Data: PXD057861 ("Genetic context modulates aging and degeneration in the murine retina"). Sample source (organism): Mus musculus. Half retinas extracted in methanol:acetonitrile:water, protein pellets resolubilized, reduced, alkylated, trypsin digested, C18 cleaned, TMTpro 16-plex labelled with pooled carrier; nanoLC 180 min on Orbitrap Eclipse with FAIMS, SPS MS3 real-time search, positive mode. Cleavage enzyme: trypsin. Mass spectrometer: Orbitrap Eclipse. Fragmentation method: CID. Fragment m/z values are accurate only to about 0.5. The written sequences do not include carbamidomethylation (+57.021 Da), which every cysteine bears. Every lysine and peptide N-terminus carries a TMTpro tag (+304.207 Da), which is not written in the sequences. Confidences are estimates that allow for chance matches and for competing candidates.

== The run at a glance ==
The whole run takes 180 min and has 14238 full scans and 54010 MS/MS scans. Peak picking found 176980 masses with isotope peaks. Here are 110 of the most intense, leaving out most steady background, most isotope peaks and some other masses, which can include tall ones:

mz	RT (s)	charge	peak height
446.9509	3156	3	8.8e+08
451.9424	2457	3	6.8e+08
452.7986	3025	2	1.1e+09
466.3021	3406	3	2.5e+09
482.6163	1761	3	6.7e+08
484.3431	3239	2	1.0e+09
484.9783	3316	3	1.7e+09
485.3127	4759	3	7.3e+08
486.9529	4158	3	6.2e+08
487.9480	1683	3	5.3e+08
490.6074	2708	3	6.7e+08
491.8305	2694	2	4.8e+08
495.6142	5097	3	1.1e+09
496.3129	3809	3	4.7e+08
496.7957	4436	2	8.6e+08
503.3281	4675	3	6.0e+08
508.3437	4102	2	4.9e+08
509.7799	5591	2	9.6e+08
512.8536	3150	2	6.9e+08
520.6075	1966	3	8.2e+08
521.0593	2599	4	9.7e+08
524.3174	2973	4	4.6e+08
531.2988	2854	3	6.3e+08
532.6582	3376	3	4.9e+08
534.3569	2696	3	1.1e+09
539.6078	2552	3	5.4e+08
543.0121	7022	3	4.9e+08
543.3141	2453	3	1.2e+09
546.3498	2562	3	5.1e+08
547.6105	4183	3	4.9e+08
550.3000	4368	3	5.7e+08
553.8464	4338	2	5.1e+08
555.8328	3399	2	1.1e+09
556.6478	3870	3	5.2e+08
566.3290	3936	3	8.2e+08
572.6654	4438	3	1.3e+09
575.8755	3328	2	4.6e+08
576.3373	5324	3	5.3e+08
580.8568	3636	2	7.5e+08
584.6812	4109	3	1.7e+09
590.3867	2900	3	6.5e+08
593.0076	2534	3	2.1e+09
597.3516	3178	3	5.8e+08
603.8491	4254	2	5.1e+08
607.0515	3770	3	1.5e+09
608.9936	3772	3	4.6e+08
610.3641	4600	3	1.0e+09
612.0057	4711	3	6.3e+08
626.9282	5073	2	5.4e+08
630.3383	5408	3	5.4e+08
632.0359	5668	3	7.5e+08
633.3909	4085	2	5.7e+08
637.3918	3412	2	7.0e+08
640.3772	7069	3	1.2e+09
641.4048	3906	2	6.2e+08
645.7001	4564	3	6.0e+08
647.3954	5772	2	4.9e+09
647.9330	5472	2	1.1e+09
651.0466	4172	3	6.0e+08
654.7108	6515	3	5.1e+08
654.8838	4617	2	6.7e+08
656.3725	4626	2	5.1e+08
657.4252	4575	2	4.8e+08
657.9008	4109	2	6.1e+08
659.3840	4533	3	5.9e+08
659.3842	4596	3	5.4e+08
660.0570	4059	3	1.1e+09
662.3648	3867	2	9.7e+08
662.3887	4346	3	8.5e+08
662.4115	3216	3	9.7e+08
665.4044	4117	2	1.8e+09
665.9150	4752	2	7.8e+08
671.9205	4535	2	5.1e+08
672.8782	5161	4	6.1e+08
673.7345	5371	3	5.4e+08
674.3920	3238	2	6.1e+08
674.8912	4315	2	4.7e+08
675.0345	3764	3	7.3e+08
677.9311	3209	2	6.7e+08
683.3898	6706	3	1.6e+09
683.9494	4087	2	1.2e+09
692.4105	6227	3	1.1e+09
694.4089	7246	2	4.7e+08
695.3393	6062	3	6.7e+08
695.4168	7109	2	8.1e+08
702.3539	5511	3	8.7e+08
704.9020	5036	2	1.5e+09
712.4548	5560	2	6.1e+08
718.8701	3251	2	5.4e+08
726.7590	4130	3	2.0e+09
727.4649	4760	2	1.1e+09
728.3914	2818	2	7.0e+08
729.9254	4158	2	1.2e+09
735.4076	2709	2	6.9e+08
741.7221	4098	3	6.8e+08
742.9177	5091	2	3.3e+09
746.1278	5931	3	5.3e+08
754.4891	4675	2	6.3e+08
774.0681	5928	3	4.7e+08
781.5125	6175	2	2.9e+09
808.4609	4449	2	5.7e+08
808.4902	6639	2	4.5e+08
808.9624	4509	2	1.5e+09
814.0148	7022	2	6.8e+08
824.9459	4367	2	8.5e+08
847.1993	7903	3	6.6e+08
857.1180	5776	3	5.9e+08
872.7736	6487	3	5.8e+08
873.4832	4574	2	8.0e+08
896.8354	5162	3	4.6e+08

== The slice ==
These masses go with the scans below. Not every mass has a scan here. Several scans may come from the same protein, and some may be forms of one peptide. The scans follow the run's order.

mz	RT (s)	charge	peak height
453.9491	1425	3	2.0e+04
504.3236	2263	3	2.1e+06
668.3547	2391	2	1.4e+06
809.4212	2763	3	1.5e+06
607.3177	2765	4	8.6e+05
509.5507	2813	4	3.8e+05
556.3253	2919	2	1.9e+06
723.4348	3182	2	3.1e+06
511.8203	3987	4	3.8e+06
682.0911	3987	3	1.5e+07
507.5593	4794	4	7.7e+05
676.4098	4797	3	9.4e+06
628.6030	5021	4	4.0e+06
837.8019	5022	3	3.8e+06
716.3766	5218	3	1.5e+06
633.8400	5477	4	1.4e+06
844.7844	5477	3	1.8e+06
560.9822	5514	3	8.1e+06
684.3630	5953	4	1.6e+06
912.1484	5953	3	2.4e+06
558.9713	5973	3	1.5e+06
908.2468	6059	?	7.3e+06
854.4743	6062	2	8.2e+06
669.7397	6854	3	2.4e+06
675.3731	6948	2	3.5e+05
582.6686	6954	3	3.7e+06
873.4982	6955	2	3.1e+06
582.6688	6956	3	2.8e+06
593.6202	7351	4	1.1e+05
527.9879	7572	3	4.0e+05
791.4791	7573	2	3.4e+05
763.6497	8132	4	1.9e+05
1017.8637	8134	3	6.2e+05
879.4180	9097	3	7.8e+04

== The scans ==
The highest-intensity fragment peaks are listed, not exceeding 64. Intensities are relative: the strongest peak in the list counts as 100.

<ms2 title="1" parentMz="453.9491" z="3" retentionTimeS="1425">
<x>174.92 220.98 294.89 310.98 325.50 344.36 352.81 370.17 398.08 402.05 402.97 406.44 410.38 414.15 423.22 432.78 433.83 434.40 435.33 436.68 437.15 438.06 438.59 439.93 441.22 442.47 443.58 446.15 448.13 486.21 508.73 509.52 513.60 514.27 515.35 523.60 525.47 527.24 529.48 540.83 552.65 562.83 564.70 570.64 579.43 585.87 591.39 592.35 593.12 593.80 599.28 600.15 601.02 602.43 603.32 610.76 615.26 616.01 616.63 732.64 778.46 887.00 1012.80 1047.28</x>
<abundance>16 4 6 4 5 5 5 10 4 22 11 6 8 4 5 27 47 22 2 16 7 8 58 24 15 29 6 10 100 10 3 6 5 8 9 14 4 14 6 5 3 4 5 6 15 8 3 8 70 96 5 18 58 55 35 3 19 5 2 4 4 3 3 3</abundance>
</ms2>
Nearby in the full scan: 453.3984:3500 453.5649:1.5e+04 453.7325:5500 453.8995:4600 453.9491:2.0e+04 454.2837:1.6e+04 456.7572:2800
Ion assignments: -
ID: no reliable match

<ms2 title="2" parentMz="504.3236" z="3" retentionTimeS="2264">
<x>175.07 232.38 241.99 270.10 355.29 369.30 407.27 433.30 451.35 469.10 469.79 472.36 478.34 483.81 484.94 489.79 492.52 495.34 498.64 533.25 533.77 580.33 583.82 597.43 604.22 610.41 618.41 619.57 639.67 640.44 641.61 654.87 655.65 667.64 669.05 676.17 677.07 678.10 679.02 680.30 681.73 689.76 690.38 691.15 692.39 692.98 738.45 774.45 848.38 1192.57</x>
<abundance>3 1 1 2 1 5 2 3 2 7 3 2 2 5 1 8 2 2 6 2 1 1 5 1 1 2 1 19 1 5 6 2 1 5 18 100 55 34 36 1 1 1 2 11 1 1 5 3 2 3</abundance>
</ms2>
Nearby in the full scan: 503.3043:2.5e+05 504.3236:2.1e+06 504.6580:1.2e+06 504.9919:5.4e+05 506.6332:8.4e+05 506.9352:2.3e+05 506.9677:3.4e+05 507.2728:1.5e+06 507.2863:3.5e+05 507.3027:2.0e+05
Ion assignments:
y1 +R: 175.07
y7: 774.45
b1²⁺ +K: 369.30
b2²⁺ +Q: 433.30
b3²⁺ +T: 483.81
b4²⁺ +V: 533.25
b5²⁺ +T: 583.82
b6²⁺ +A: 619.57
b7²⁺ +V: 669.05
b6-H2O²⁺: 610.41
precursor-H2O³⁺: 498.64
ID: KQTVTAVR
Est. probability: 0.90

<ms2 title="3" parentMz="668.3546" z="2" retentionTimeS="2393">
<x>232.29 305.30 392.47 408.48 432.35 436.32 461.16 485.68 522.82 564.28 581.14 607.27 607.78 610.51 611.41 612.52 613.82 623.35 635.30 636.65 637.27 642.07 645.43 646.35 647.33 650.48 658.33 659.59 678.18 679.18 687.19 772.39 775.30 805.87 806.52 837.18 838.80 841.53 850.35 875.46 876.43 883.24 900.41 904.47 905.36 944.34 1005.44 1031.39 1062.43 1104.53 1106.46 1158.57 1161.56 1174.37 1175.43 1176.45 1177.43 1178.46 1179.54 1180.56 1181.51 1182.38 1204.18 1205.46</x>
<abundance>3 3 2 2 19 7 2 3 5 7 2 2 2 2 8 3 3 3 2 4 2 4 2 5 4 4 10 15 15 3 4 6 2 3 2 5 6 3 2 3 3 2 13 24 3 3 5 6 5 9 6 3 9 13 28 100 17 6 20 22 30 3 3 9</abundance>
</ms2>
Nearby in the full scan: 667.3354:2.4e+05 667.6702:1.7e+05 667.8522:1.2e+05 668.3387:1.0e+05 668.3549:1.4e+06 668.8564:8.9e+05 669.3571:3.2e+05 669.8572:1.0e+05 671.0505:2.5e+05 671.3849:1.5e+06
Ion assignments:
y4: 432.35
y6 +PE: 658.33
y7 +N: 772.39
y8 +Q: 900.41
b1 +M: 436.32
b2 +Q: 564.28
b3 +N: 678.18
b4 +P: 775.30
b5 +E: 904.47
b6 +T: 1005.44
b7 +G: 1062.43
b8 +V: 1161.56
a3: 650.48
a5: 876.43
precursor-H2O²⁺: 659.59
b3 iso1: 679.18
b5 iso1: 905.36
ID: MQNPETGVR
Est. probability: 0.99

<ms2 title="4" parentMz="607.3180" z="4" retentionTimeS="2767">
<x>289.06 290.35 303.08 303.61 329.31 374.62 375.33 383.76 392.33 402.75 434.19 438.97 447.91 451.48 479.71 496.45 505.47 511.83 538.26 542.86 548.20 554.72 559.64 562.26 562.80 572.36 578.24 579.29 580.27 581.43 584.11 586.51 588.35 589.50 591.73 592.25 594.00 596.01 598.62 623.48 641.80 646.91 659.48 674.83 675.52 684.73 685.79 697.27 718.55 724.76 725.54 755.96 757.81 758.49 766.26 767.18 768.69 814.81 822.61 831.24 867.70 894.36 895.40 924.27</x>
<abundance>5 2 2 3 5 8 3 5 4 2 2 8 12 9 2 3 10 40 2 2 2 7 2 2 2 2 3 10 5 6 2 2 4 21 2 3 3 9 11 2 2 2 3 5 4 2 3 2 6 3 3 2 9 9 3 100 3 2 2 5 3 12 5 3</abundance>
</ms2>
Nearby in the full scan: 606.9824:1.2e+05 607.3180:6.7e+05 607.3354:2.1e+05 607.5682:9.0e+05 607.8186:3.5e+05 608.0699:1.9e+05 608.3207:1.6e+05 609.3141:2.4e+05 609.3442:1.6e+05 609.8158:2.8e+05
Ion assignments:
y1 +K: 451.48
y7²⁺: 596.01
y10²⁺ +SGT: 718.55
y11²⁺ +P: 767.18
y11³⁺: 511.83
b2 +EA: 505.47
b5 +TCQ: 894.36
b5²⁺: 447.91
b5 iso1: 895.40
ID: EATCQPSGTRPEDIEK
Est. probability: 0.99

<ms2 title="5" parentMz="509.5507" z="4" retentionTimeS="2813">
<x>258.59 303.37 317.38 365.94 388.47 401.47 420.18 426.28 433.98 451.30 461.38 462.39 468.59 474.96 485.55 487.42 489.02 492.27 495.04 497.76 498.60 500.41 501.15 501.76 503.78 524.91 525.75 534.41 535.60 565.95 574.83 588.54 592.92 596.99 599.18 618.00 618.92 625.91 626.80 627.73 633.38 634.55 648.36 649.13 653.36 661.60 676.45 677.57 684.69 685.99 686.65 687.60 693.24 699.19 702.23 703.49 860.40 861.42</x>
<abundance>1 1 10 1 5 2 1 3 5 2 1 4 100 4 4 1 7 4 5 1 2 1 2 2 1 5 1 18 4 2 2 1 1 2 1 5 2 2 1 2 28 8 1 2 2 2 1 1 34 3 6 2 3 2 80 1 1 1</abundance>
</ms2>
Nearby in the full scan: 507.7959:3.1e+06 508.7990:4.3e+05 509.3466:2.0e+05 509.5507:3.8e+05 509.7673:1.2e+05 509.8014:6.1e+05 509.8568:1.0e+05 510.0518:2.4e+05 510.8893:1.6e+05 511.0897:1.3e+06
Ion assignments:
y6²⁺: 524.91
y8²⁺ +SV: 618.00
y9²⁺ +A: 653.36
y10²⁺ +P: 702.23
y10³⁺: 468.59
b2 +TQ: 534.41
b3 +V: 633.38
b3²⁺: 317.38
b2 iso1: 535.60
b3 iso1: 634.55
ID: TQVPASVESQKPR
Est. probability: 0.95

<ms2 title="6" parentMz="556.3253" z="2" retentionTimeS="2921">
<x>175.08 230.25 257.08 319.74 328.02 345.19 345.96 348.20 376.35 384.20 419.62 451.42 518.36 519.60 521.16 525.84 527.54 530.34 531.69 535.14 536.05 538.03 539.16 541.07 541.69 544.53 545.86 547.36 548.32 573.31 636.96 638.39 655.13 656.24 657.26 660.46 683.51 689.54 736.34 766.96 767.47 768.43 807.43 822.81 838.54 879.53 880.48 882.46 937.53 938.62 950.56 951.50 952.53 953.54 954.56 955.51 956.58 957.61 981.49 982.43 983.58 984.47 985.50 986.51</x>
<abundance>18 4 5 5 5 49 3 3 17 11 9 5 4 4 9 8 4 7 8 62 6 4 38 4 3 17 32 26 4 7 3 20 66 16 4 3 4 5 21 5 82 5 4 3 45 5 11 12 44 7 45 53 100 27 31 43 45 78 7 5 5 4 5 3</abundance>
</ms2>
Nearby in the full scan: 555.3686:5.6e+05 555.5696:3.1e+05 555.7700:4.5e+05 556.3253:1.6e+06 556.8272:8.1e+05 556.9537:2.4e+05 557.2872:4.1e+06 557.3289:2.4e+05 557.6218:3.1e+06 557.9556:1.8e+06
Ion assignments:
y1 +R: 175.08
y3 +AV: 345.19
y5 +VE: 573.31
y6 +Y: 736.34
b1 +A: 376.35
b3 +YV: 638.39
b4 +E: 767.47
b5 +A: 838.54
b6 +V: 937.53
y2-NH3: 257.08
b2-H2O: 521.16
a1: 348.20
precursor-H2O²⁺: 547.36
b4 iso1: 768.43
b6 iso1: 938.62
ID: AYVEAVR
Est. probability: 0.99

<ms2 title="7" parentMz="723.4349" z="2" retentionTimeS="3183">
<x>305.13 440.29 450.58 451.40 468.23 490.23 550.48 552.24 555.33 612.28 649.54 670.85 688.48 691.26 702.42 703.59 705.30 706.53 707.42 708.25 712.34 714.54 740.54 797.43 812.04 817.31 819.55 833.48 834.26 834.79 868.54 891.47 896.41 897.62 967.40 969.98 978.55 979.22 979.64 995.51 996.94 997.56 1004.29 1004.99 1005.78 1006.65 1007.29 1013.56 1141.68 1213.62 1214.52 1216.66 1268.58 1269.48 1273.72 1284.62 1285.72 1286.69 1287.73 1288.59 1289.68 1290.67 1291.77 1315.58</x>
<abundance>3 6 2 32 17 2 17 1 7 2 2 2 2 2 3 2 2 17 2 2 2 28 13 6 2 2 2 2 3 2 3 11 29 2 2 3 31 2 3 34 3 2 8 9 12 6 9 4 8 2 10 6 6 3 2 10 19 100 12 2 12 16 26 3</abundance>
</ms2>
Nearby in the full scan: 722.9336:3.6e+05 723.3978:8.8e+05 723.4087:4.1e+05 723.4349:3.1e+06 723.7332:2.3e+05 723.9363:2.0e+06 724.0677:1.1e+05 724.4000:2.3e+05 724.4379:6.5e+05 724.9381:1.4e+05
Ion assignments:
y1 +K: 451.40
y2 +V: 550.48
y3 +V: 649.54
y4 +G: 706.53
y6 +GQ: 891.47
y7 +S: 978.55
b1 +Y: 468.23
b2 +S: 555.33
b3 +G: 612.28
b4 +Q: 740.54
b5 +G: 797.43
b6 +V: 896.41
b7 +V: 995.51
y4-H2O: 688.48
a1: 440.29
a4: 712.34
a6: 868.54
precursor-H2O²⁺: 714.54
y4 iso1: 707.42
ID: YSGQGVVK
Est. probability: 0.99

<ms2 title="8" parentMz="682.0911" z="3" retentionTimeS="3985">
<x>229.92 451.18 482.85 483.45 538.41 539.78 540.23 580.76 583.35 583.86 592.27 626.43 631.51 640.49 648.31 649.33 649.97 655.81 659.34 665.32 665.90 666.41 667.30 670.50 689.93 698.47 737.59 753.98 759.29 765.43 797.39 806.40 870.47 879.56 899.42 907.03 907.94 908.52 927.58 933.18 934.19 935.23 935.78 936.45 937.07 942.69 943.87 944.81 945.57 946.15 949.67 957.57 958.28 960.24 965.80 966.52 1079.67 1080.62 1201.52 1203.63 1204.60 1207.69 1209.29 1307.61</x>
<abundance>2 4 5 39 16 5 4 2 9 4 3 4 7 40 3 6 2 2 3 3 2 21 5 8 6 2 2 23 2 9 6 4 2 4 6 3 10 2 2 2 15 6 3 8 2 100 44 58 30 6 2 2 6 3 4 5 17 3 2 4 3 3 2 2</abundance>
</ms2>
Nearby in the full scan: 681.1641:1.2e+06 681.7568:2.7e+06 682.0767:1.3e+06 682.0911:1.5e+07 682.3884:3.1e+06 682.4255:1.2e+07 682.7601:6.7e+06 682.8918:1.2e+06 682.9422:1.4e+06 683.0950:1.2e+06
Ion assignments:
y2 +SK: 538.41
y3 +Q: 666.41
y4 +V: 765.43
y5 +N: 879.56
y6 +S: 966.52
y7 +L: 1079.67
y9 +LD: 1307.61
b1 +K: 737.59
b3 +LD: 965.80
b3²⁺: 483.45
b5²⁺ +LS: 583.35
b6²⁺ +N: 640.49
b7²⁺ +V: 689.93
b8²⁺ +Q: 753.98
y3 iso1: 667.30
y7 iso1: 1080.62
ID: KLDLSNVQSK
Est. probability: 0.99

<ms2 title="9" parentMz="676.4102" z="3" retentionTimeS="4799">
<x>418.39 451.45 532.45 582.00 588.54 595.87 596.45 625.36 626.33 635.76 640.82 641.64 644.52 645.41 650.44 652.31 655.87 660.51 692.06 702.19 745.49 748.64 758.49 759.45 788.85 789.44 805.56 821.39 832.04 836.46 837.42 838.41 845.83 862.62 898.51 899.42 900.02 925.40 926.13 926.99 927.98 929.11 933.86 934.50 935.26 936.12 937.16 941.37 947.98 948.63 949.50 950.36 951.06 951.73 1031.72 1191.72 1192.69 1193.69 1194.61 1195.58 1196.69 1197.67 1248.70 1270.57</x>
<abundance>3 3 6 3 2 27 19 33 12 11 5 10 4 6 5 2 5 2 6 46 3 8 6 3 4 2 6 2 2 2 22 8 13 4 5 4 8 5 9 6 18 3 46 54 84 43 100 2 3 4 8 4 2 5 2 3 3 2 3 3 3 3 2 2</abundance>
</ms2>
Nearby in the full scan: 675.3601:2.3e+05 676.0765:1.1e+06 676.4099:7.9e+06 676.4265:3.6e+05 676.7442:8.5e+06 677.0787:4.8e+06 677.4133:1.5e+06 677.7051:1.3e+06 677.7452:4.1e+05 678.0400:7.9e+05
Ion assignments:
y5: 625.36
y7 +PD: 837.42
y9²⁺ +LK: 692.06
y10²⁺ +I: 748.64
b2 +NL: 532.45
b3 +I: 645.41
b4 +L: 758.49
b5²⁺ +K: 595.87
b6²⁺ +P: 644.52
b7²⁺ +D: 702.19
b8²⁺ +S: 745.49
b10²⁺ +SL: 845.83
y8²⁺ or b6-H2O²⁺: 635.76
y5 iso1: 626.33
b4 iso1: 759.45
y7 iso1: 838.41
ID: NLILKPDSSLYR
Est. probability: 0.99

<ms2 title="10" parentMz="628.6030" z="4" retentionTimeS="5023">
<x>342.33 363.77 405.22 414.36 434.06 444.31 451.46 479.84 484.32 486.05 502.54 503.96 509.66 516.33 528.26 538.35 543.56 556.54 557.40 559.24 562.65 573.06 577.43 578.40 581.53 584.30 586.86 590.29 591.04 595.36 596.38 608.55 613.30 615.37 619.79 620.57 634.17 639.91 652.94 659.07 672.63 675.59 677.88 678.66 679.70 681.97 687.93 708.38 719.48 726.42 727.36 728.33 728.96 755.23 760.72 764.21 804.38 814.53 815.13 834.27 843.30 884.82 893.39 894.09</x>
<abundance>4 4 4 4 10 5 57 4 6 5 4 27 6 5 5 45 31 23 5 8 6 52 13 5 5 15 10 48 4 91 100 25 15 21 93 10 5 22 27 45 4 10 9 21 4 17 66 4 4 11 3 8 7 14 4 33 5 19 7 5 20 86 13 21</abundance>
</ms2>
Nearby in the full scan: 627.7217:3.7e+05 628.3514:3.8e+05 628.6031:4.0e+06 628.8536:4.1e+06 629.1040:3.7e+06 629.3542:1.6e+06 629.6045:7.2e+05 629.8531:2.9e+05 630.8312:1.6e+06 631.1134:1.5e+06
Ion assignments:
y1 +K: 451.46
y2 +S: 538.35
y3 +G: 595.36
y4 +M: 726.42
b8²⁺: 573.06
b10²⁺ +PI: 677.88
b12²⁺ +TA: 764.21
b13²⁺ +T: 814.53
b14²⁺ +G: 843.30
y3-H2O: 577.43
y11-H2O²⁺: 675.59
b12-H2O²⁺: 755.23
y6 or b15-H2O²⁺: 884.82
y4 iso1: 727.36
ID: IQHGFSGIPITATGTMGSK
Est. probability: 0.99

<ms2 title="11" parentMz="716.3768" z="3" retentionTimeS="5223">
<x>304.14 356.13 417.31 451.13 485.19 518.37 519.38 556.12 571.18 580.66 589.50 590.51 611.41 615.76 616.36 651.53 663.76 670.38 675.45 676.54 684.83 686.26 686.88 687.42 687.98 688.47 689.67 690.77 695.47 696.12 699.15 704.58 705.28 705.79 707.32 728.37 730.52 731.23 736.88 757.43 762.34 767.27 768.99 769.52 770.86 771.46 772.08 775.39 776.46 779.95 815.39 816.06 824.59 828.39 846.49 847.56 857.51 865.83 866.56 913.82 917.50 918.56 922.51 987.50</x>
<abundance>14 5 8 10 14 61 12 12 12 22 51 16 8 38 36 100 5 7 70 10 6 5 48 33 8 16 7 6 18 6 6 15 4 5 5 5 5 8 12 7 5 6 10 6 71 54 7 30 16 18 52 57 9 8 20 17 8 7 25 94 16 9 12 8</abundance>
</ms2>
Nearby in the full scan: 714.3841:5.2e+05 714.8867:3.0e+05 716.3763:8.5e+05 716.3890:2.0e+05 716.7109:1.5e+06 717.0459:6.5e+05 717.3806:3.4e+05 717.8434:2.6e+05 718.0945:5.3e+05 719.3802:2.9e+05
Ion assignments:
y2 +ER: 304.14
y3 +L: 417.31
y4 +T: 518.37
y5 +A: 589.50
y7 +SV: 775.39
y8 +A: 846.49
y9 +A: 917.50
y14²⁺: 736.88
b4: 675.45
b9²⁺: 615.76
b10²⁺ +A: 651.53
b11²⁺ +A: 686.88
b12²⁺ +S: 730.52
b13²⁺ +V: 779.95
b14²⁺ +A: 815.39
b16²⁺ +TL: 922.51
y6-H2O: 670.38
y7-H2O: 757.43
b13-H2O²⁺: 770.86
b16-H2O²⁺: 913.82
y4 iso1: 519.38
y5 iso1: 590.51
b4 iso1: 676.54
y7 iso1: 776.46
y9 iso1: 918.56
ID: AEAVPEEEAAASVATLER
Est. probability: 0.99

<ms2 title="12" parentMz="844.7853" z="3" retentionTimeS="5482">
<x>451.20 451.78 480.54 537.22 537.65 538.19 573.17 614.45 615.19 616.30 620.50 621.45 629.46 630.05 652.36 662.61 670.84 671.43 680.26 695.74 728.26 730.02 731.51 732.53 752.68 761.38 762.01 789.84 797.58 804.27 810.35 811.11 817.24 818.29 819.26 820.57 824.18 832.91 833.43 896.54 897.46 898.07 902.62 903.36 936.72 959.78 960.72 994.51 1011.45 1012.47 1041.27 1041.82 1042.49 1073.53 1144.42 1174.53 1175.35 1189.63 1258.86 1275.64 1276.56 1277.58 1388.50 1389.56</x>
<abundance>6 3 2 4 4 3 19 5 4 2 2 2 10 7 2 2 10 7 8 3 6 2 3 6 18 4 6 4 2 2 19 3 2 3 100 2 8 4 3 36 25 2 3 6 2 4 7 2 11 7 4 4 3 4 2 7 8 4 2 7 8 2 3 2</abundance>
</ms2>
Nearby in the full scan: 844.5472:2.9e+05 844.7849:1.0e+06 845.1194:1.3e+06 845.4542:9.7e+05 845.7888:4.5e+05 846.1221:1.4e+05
Ion assignments:
y1 +K: 451.20
y2 +Y: 614.45
y3 +N: 728.26
y5 +PA: 896.54
y6 +D: 1011.45
y7 +Y: 1174.53
y8 +T: 1275.64
b3 +AFE: 652.36
b7: 1073.53
b8 +A: 1144.42
b8²⁺: 573.17
b12²⁺: 819.26
b9²⁺ or y8-H2O²⁺: 629.46
y15³⁺ or b10-H2O²⁺: 670.84
b11-H2O²⁺ or b11-NH3²⁺: 752.68
b12-NH3²⁺ or b12-H2O²⁺: 810.35
y5 iso1: 897.46
y6 iso1: 1012.47
ID: AFEHLGNALTYDPANYK
Est. probability: 0.99

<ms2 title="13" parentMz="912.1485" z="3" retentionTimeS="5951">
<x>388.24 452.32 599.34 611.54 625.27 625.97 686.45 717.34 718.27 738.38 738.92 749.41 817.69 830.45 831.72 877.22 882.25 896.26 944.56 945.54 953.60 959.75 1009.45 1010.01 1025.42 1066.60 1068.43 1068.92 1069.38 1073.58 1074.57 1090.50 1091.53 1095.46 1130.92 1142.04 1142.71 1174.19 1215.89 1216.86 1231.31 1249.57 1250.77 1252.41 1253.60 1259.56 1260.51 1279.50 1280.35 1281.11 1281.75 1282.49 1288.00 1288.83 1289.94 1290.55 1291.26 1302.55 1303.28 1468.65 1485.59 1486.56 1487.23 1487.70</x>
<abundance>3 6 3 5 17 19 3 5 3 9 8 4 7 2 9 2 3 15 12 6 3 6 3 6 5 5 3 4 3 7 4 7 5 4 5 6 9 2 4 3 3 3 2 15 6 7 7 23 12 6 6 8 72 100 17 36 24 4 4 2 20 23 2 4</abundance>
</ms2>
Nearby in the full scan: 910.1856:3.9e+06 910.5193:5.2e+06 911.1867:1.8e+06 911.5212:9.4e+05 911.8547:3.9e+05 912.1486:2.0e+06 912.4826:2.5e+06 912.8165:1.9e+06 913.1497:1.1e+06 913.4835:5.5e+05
Ion assignments:
y3 +NVR: 388.24
y6 +NQS: 717.34
y7 +L: 830.45
y8 +N: 944.56
y9 +E: 1073.58
y10 +W: 1259.56
y12 +PE: 1485.59
y13²⁺ +K: 959.75
y16²⁺ +FSM: 1142.04
b1 +F: 452.32
b2 +F: 599.34
b3 +S: 686.45
b5²⁺ +MK: 625.27
b7²⁺ +PE: 738.38
b8²⁺ +W: 831.72
b9²⁺ +E: 896.26
b12²⁺ +NLN: 1066.60
b13²⁺ +Q: 1130.92
b14²⁺ +S: 1174.19
b15²⁺ +N: 1231.31
y8 iso1: 945.54
y9 iso1: 1074.57
y10 iso1: 1260.51
y12 iso1: 1486.56
ID: FFSMKPEWENLNQSNVR
Est. probability: 0.99

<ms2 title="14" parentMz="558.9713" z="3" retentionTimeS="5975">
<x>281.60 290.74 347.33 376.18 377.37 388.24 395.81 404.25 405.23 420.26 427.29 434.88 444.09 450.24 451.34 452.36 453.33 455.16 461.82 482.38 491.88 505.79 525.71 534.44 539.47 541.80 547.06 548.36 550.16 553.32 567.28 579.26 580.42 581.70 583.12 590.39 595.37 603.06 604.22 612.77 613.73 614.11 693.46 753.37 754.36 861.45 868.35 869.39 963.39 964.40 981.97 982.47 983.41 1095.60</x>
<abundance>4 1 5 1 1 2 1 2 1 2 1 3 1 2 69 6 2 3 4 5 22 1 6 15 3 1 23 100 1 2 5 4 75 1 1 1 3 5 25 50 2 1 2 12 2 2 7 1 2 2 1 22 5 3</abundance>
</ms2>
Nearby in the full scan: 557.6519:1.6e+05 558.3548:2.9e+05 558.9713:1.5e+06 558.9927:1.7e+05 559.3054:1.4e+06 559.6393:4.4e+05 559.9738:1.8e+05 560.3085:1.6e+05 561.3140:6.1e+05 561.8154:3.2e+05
Ion assignments:
y1 +K: 451.34
y2 +E: 580.42
y3²⁺ +L: 347.33
y4²⁺ +N: 404.25
y5²⁺ +D: 461.82
b2 +DF: 567.28
b3 +W: 753.37
b4 +D: 868.35
b4²⁺: 434.88
b5 +N: 982.47
b5²⁺: 491.88
b6 +L: 1095.60
b6²⁺: 548.36
b7²⁺ +E: 612.77
b7-H2O²⁺ or b7-NH3²⁺: 604.22
y1 iso1: 452.36
b3 iso1: 754.36
b4 iso1: 869.39
b5 iso1: 983.41
ID: DFWDNLEK
Est. probability: 0.99

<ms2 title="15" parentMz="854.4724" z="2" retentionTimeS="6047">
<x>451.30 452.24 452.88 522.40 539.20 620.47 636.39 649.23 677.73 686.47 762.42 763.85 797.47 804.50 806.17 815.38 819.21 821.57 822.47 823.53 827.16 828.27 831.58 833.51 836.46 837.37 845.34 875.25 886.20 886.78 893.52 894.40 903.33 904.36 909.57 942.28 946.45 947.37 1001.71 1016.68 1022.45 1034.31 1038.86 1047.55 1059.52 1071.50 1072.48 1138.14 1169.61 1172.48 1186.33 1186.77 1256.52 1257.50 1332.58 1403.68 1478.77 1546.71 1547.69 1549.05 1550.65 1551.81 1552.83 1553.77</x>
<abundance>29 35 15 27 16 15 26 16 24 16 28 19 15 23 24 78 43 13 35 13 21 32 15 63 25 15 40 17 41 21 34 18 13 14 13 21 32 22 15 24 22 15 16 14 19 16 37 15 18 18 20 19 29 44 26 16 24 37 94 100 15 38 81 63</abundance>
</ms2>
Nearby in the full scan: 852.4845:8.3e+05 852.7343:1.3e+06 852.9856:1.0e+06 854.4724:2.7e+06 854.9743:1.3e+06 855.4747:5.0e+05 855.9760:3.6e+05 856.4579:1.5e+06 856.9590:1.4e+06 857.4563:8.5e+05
Ion assignments:
y1 +K: 451.30
y2 +A: 522.40
y3 +N: 636.39
y4 +W: 822.47
y5 +A: 893.52
y6 +E: 1022.45
y7 +F: 1169.61
y8 +S: 1256.52
b1 +F: 452.24
b2 +S: 539.20
b3 +F: 686.47
b4 +E: 815.38
b6 +AW: 1072.48
b8 +NA: 1257.50
b4-H2O: 797.47
precursor-H2O²⁺: 845.34
y4 iso1: 823.53
y5 iso1: 894.40
ID: FSFEAWNAK
Est. probability: 0.99

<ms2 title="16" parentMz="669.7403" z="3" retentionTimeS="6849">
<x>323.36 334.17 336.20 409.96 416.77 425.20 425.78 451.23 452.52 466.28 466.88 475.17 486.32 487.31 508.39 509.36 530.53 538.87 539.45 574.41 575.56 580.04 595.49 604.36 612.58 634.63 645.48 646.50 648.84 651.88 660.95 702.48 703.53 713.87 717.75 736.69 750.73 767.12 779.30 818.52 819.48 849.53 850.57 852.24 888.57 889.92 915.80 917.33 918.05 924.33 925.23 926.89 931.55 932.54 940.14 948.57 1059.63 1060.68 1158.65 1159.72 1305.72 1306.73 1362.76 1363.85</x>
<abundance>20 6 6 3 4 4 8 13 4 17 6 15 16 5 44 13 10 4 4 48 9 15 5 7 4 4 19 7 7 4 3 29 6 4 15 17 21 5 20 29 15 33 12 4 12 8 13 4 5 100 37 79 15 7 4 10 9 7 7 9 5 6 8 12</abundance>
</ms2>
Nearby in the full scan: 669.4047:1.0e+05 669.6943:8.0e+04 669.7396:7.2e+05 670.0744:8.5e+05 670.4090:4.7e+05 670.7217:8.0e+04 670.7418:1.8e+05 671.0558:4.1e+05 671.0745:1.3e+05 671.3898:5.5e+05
Ion assignments:
y1 +K: 451.23
y2 +G: 508.39
y3 +H: 645.48
y3²⁺: 323.36
y4 +G: 702.48
y5 +F: 849.53
y5²⁺: 425.20
y6 +V: 948.57
y7²⁺ +Q: 538.87
y8²⁺ +L: 595.49
y10²⁺ +PF: 717.75
y11²⁺ +V: 767.12
b3 +GIV: 574.41
b5 +PF: 818.52
b6²⁺ +L: 466.28
b7 +Q: 1059.63
b7²⁺: 530.53
b8 +V: 1158.65
b8²⁺: 580.04
b9 +F: 1305.72
b10 +G: 1362.76
b11²⁺ +H: 750.73
b12²⁺ +G: 779.30
a1: 334.17
y6²⁺ or b2: 475.17
b6 or y6-NH3: 931.55
y2 iso1: 509.36
b3 iso1: 575.56
y3 iso1: 646.50
y4 iso1: 703.53
b5 iso1: 819.48
y5 iso1: 850.57
b7 iso1: 1060.68
ID: GIVPFLQVFGHGK
Est. probability: 0.99

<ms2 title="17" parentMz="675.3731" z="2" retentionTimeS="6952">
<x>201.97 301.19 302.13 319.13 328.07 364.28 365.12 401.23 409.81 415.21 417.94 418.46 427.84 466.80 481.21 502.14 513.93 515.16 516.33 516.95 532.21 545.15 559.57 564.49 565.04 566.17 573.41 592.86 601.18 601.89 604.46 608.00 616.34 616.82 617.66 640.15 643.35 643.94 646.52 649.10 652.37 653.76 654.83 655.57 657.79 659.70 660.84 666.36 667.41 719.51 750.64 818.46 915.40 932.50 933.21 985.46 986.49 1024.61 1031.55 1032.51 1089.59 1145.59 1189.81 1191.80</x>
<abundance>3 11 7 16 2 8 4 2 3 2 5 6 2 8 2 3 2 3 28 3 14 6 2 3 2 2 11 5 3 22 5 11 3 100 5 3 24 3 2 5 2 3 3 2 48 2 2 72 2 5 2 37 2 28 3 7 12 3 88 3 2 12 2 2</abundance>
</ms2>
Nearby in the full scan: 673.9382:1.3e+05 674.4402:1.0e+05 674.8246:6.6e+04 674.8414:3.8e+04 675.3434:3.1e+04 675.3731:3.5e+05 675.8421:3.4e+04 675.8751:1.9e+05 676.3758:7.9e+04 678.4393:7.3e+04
Ion assignments:
y3 +NSV: 319.13
y5 +NV: 532.21
b2 +IW: 604.46
b3 +D: 719.51
b4 +V: 818.46
b6 +NV: 1031.55
b7 +N: 1145.59
y3-H2O: 301.19
y4-NH3: 401.23
y5-NH3: 515.16
y8 or b5: 932.50
precursor-H2O²⁺: 666.36
b6 iso1: 1032.51
ID: IWDVNVNSV
Est. probability: 0.99

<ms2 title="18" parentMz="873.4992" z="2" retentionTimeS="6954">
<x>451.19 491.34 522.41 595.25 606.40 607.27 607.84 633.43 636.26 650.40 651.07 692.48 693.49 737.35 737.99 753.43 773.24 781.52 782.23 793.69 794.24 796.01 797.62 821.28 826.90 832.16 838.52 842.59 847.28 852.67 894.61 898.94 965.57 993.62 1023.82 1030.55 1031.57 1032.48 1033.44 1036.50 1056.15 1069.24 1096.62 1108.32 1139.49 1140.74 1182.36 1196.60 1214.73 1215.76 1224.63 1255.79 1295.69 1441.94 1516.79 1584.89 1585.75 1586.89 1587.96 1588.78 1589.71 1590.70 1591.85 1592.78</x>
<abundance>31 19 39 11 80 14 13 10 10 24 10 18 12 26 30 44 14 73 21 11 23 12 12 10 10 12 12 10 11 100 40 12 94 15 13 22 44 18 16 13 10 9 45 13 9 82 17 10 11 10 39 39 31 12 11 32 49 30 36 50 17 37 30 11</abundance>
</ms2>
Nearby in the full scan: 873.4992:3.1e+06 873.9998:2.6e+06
Ion assignments:
y1 +K: 451.19
y2 +A: 522.41
y3 +Q: 650.40
y4 +M: 781.52
y5 +I: 894.61
y6 +V: 993.62
y7 +F: 1140.74
y8 +D: 1255.79
b1 +W: 491.34
b2 +D: 606.40
b3 +F: 753.43
b5 +VI: 965.57
b6 +M: 1096.62
b7 +Q: 1224.63
b8 +A: 1295.69
y3-NH3: 633.43
b2 iso1: 607.27
ID: WDFVIMQAK
Est. probability: 0.99

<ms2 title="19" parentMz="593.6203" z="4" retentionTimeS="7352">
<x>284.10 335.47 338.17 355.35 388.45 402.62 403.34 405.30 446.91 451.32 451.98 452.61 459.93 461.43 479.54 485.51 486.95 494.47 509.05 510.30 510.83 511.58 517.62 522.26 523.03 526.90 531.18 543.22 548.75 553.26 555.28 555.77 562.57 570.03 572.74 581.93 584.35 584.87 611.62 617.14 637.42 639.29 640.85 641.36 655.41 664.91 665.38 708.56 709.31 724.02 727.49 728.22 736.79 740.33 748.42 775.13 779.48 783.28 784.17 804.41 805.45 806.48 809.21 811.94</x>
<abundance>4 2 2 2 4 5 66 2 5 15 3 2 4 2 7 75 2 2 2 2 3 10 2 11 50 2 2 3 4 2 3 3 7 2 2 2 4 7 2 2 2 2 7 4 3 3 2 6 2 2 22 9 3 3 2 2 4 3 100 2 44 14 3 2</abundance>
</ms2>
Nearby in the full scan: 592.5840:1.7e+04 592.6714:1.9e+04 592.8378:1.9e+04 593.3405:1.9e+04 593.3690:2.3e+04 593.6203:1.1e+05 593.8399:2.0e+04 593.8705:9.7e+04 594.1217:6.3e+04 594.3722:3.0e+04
Ion assignments:
y1 +K: 451.32
y2 +A: 522.26
y4 +PW: 805.45
y4²⁺: 403.34
b4: 779.48
b6²⁺ +IE: 511.58
b7²⁺ +K: 727.49
b8²⁺ +L: 784.17
y4 iso1: 806.48
ID: IFVDIEKLPWAK
Est. probability: 0.99

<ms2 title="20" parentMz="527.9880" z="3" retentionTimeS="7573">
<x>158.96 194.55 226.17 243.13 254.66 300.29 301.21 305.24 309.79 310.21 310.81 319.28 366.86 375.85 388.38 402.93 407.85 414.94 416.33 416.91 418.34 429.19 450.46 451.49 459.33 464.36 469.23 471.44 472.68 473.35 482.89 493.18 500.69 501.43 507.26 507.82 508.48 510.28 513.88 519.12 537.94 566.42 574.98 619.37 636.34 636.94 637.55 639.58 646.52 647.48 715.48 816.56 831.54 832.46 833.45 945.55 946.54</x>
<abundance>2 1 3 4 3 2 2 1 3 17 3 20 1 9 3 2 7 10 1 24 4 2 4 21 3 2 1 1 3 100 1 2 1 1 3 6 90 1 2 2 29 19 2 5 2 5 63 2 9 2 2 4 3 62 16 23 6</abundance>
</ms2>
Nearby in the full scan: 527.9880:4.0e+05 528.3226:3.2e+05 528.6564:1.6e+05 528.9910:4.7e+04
Ion assignments:
y1 +K: 451.49
y2 +G: 508.48
y3 +E: 637.55
y3²⁺: 319.28
y4²⁺ +I: 375.85
b1 +L: 418.34
b3 +LD: 646.52
b4 +W: 832.46
b4²⁺: 416.91
b5 +I: 945.55
b5²⁺: 473.35
b6²⁺ +E: 537.94
b7²⁺ +G: 566.42
y3-H2O: 619.37
b4-H2O²⁺: 407.85
b5-H2O²⁺: 464.36
b3 iso1: 647.48
b4 iso1: 833.45
b5 iso1: 946.54
ID: LLDWIEGK
Est. probability: 0.99

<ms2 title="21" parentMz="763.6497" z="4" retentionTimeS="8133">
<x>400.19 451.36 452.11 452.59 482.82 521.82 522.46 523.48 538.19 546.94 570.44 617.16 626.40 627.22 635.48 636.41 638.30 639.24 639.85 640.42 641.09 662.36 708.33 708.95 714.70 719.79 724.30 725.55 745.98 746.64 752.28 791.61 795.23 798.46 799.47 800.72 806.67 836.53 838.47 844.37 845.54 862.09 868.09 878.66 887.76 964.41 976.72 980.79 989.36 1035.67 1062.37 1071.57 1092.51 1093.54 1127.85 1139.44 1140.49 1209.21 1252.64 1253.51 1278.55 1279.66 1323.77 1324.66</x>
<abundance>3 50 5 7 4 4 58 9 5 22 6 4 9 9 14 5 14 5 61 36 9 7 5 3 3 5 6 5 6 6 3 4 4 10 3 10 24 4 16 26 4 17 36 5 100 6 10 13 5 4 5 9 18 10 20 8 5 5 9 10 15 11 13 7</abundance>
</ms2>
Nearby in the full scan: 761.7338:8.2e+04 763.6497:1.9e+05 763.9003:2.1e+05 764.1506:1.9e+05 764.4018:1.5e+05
Ion assignments:
y1 +K: 451.36
y2 +A: 522.46
y3 +L: 635.48
y4 +Y: 798.46
y13²⁺: 887.76
y14²⁺ +W: 980.79
b1 +F: 452.11
b2 +W: 638.30
b4 +PT: 836.53
b5 +Q: 964.41
b6 +Q: 1092.51
b6²⁺: 546.94
b7 +W: 1278.55
b7²⁺: 639.85
b16²⁺: 1127.85
b17²⁺ +Y: 1209.21
y2 iso1: 523.48
y3 iso1: 636.41
b2 iso1: 639.24
y4 iso1: 799.47
b6 iso1: 1093.54
b7 iso1: 1279.66
ID: FWPTQQWPAEDTDYAIYLAK
Est. probability: 0.99

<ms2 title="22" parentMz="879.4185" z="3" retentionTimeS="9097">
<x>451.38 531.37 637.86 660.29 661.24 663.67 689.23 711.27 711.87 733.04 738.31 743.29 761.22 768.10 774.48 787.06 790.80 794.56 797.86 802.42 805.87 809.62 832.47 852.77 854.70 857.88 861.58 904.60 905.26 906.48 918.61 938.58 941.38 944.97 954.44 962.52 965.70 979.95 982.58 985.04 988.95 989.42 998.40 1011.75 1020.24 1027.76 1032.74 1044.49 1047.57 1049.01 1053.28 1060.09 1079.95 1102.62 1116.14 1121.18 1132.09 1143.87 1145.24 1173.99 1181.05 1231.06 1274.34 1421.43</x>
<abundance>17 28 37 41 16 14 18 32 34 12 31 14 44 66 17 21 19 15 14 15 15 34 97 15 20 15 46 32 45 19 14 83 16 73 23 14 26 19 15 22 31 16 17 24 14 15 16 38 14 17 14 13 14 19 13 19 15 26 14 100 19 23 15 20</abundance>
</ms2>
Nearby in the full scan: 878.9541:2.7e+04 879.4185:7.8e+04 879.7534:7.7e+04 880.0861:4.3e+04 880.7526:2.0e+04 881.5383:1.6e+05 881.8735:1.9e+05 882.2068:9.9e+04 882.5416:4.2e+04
Ion assignments:
y4: 531.37
y5 +E: 660.29
y6 +T: 761.22
y9 +EVL: 1102.62
b6: 998.40
b7 +M[Oxidation]: 1145.24
b8 +E: 1274.34
b9 +F: 1421.43
b9²⁺: 711.27
b10²⁺ +L: 768.10
b11²⁺ +E: 832.47
b13²⁺ +VL: 938.58
b14²⁺ +T: 988.95
b17²⁺ +EQL: 1173.99
y6-H2O: 743.29
b14-H2O²⁺: 979.95
b15-H2O²⁺: 1044.49
y5 iso1: 661.24
ID: N[Deamidated]GDENYM[Oxidation]EFLEVLTEQLDR
Est. probability: 0.75
Other possibilities: NGDEN[Deamidated]YM[Oxidation]EFLEVLTEQLDR (prob. 0.10); anything else (prob. 0.15)

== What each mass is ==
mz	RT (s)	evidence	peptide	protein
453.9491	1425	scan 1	unassigned	-
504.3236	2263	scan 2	KQTVTAVR	Rgs9
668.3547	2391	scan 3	MQNPETGVR	Rgs9
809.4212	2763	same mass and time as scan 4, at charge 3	EATCQPSGTRPEDIEK	Mapt
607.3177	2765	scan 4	EATCQPSGTRPEDIEK	Mapt
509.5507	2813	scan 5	TQVPASVESQKPR	Bbs4
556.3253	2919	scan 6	AYVEAVR	Bbs4
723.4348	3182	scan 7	YSGQGVVK	Wdr1
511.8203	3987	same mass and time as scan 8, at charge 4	KLDLSNVQSK	Mapt
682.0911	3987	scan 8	KLDLSNVQSK	Mapt
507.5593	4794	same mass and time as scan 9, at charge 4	NLILKPDSSLYR	Rgs9
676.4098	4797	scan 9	NLILKPDSSLYR	Rgs9
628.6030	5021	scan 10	IQHGFSGIPITATGTMGSK	Impdh1
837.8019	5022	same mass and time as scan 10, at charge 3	IQHGFSGIPITATGTMGSK	Impdh1
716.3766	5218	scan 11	AEAVPEEEAAASVATLER	Ppp1r9b
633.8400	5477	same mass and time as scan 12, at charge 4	AFEHLGNALTYDPANYK	Bbs4
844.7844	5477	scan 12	AFEHLGNALTYDPANYK	Bbs4
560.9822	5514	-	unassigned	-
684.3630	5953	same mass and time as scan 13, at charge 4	FFSMKPEWENLNQSNVR	Slc12a5
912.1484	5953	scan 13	FFSMKPEWENLNQSNVR	Slc12a5
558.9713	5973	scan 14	DFWDNLEK	Apoa1
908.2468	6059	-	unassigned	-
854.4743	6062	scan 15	FSFEAWNAK	Gtf2i
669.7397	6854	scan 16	GIVPFLQVFGHGK	Slc12a5
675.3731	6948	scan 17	IWDVNVNSV	Wdr1
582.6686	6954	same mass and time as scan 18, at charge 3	WDFVIMQAK	Rgs9
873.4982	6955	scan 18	WDFVIMQAK	Rgs9
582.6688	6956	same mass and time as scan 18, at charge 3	WDFVIMQAK	Rgs9
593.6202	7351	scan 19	IFVDIEKLPWAK	Pygl
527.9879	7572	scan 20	LLDWIEGK	Gak
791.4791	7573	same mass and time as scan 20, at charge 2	LLDWIEGK	Gak
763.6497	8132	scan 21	FWPTQQWPAEDTDYAIYLAK	Rgs9
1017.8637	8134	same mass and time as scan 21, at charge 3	FWPTQQWPAEDTDYAIYLAK	Rgs9
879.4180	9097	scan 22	N[Deamidated]GDENYM[Oxidation]EFLEVLTEQLDR (site uncertain)	Slc12a5

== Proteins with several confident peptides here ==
- Scans 2, 3, 9, 18 and 21: 5 peptides of Regulator of G-protein signaling 9 (Rgs9, O54828). These scans cover residues 27-35, 91-102, 108-127, 155-163 and 216-223 of its 675 residues.
- Scans 4 and 8: 2 peptides of Microtubule-associated protein tau (Mapt, P10637). These scans cover residues 148-163 and 573-582 of its 733 residues.
- Scans 5, 6 and 12: 3 peptides of BBSome complex member BBS4 (Bbs4, Q8C1Z7). These scans cover residues 10-22, 221-237 and 360-366 of its 520 residues.
- Scans 7 and 17: 2 peptides of WD repeat-containing protein 1 (Wdr1, O88342). These scans cover residues 260-268 and 398-405 of its 606 residues.
- Scans 13, 16 and 22: 3 peptides of Solute carrier family 12 member 5 (Slc12a5, Q91V14). These scans cover residues 540-552, 1054-1070 and 1104-1122 of its 1138 residues.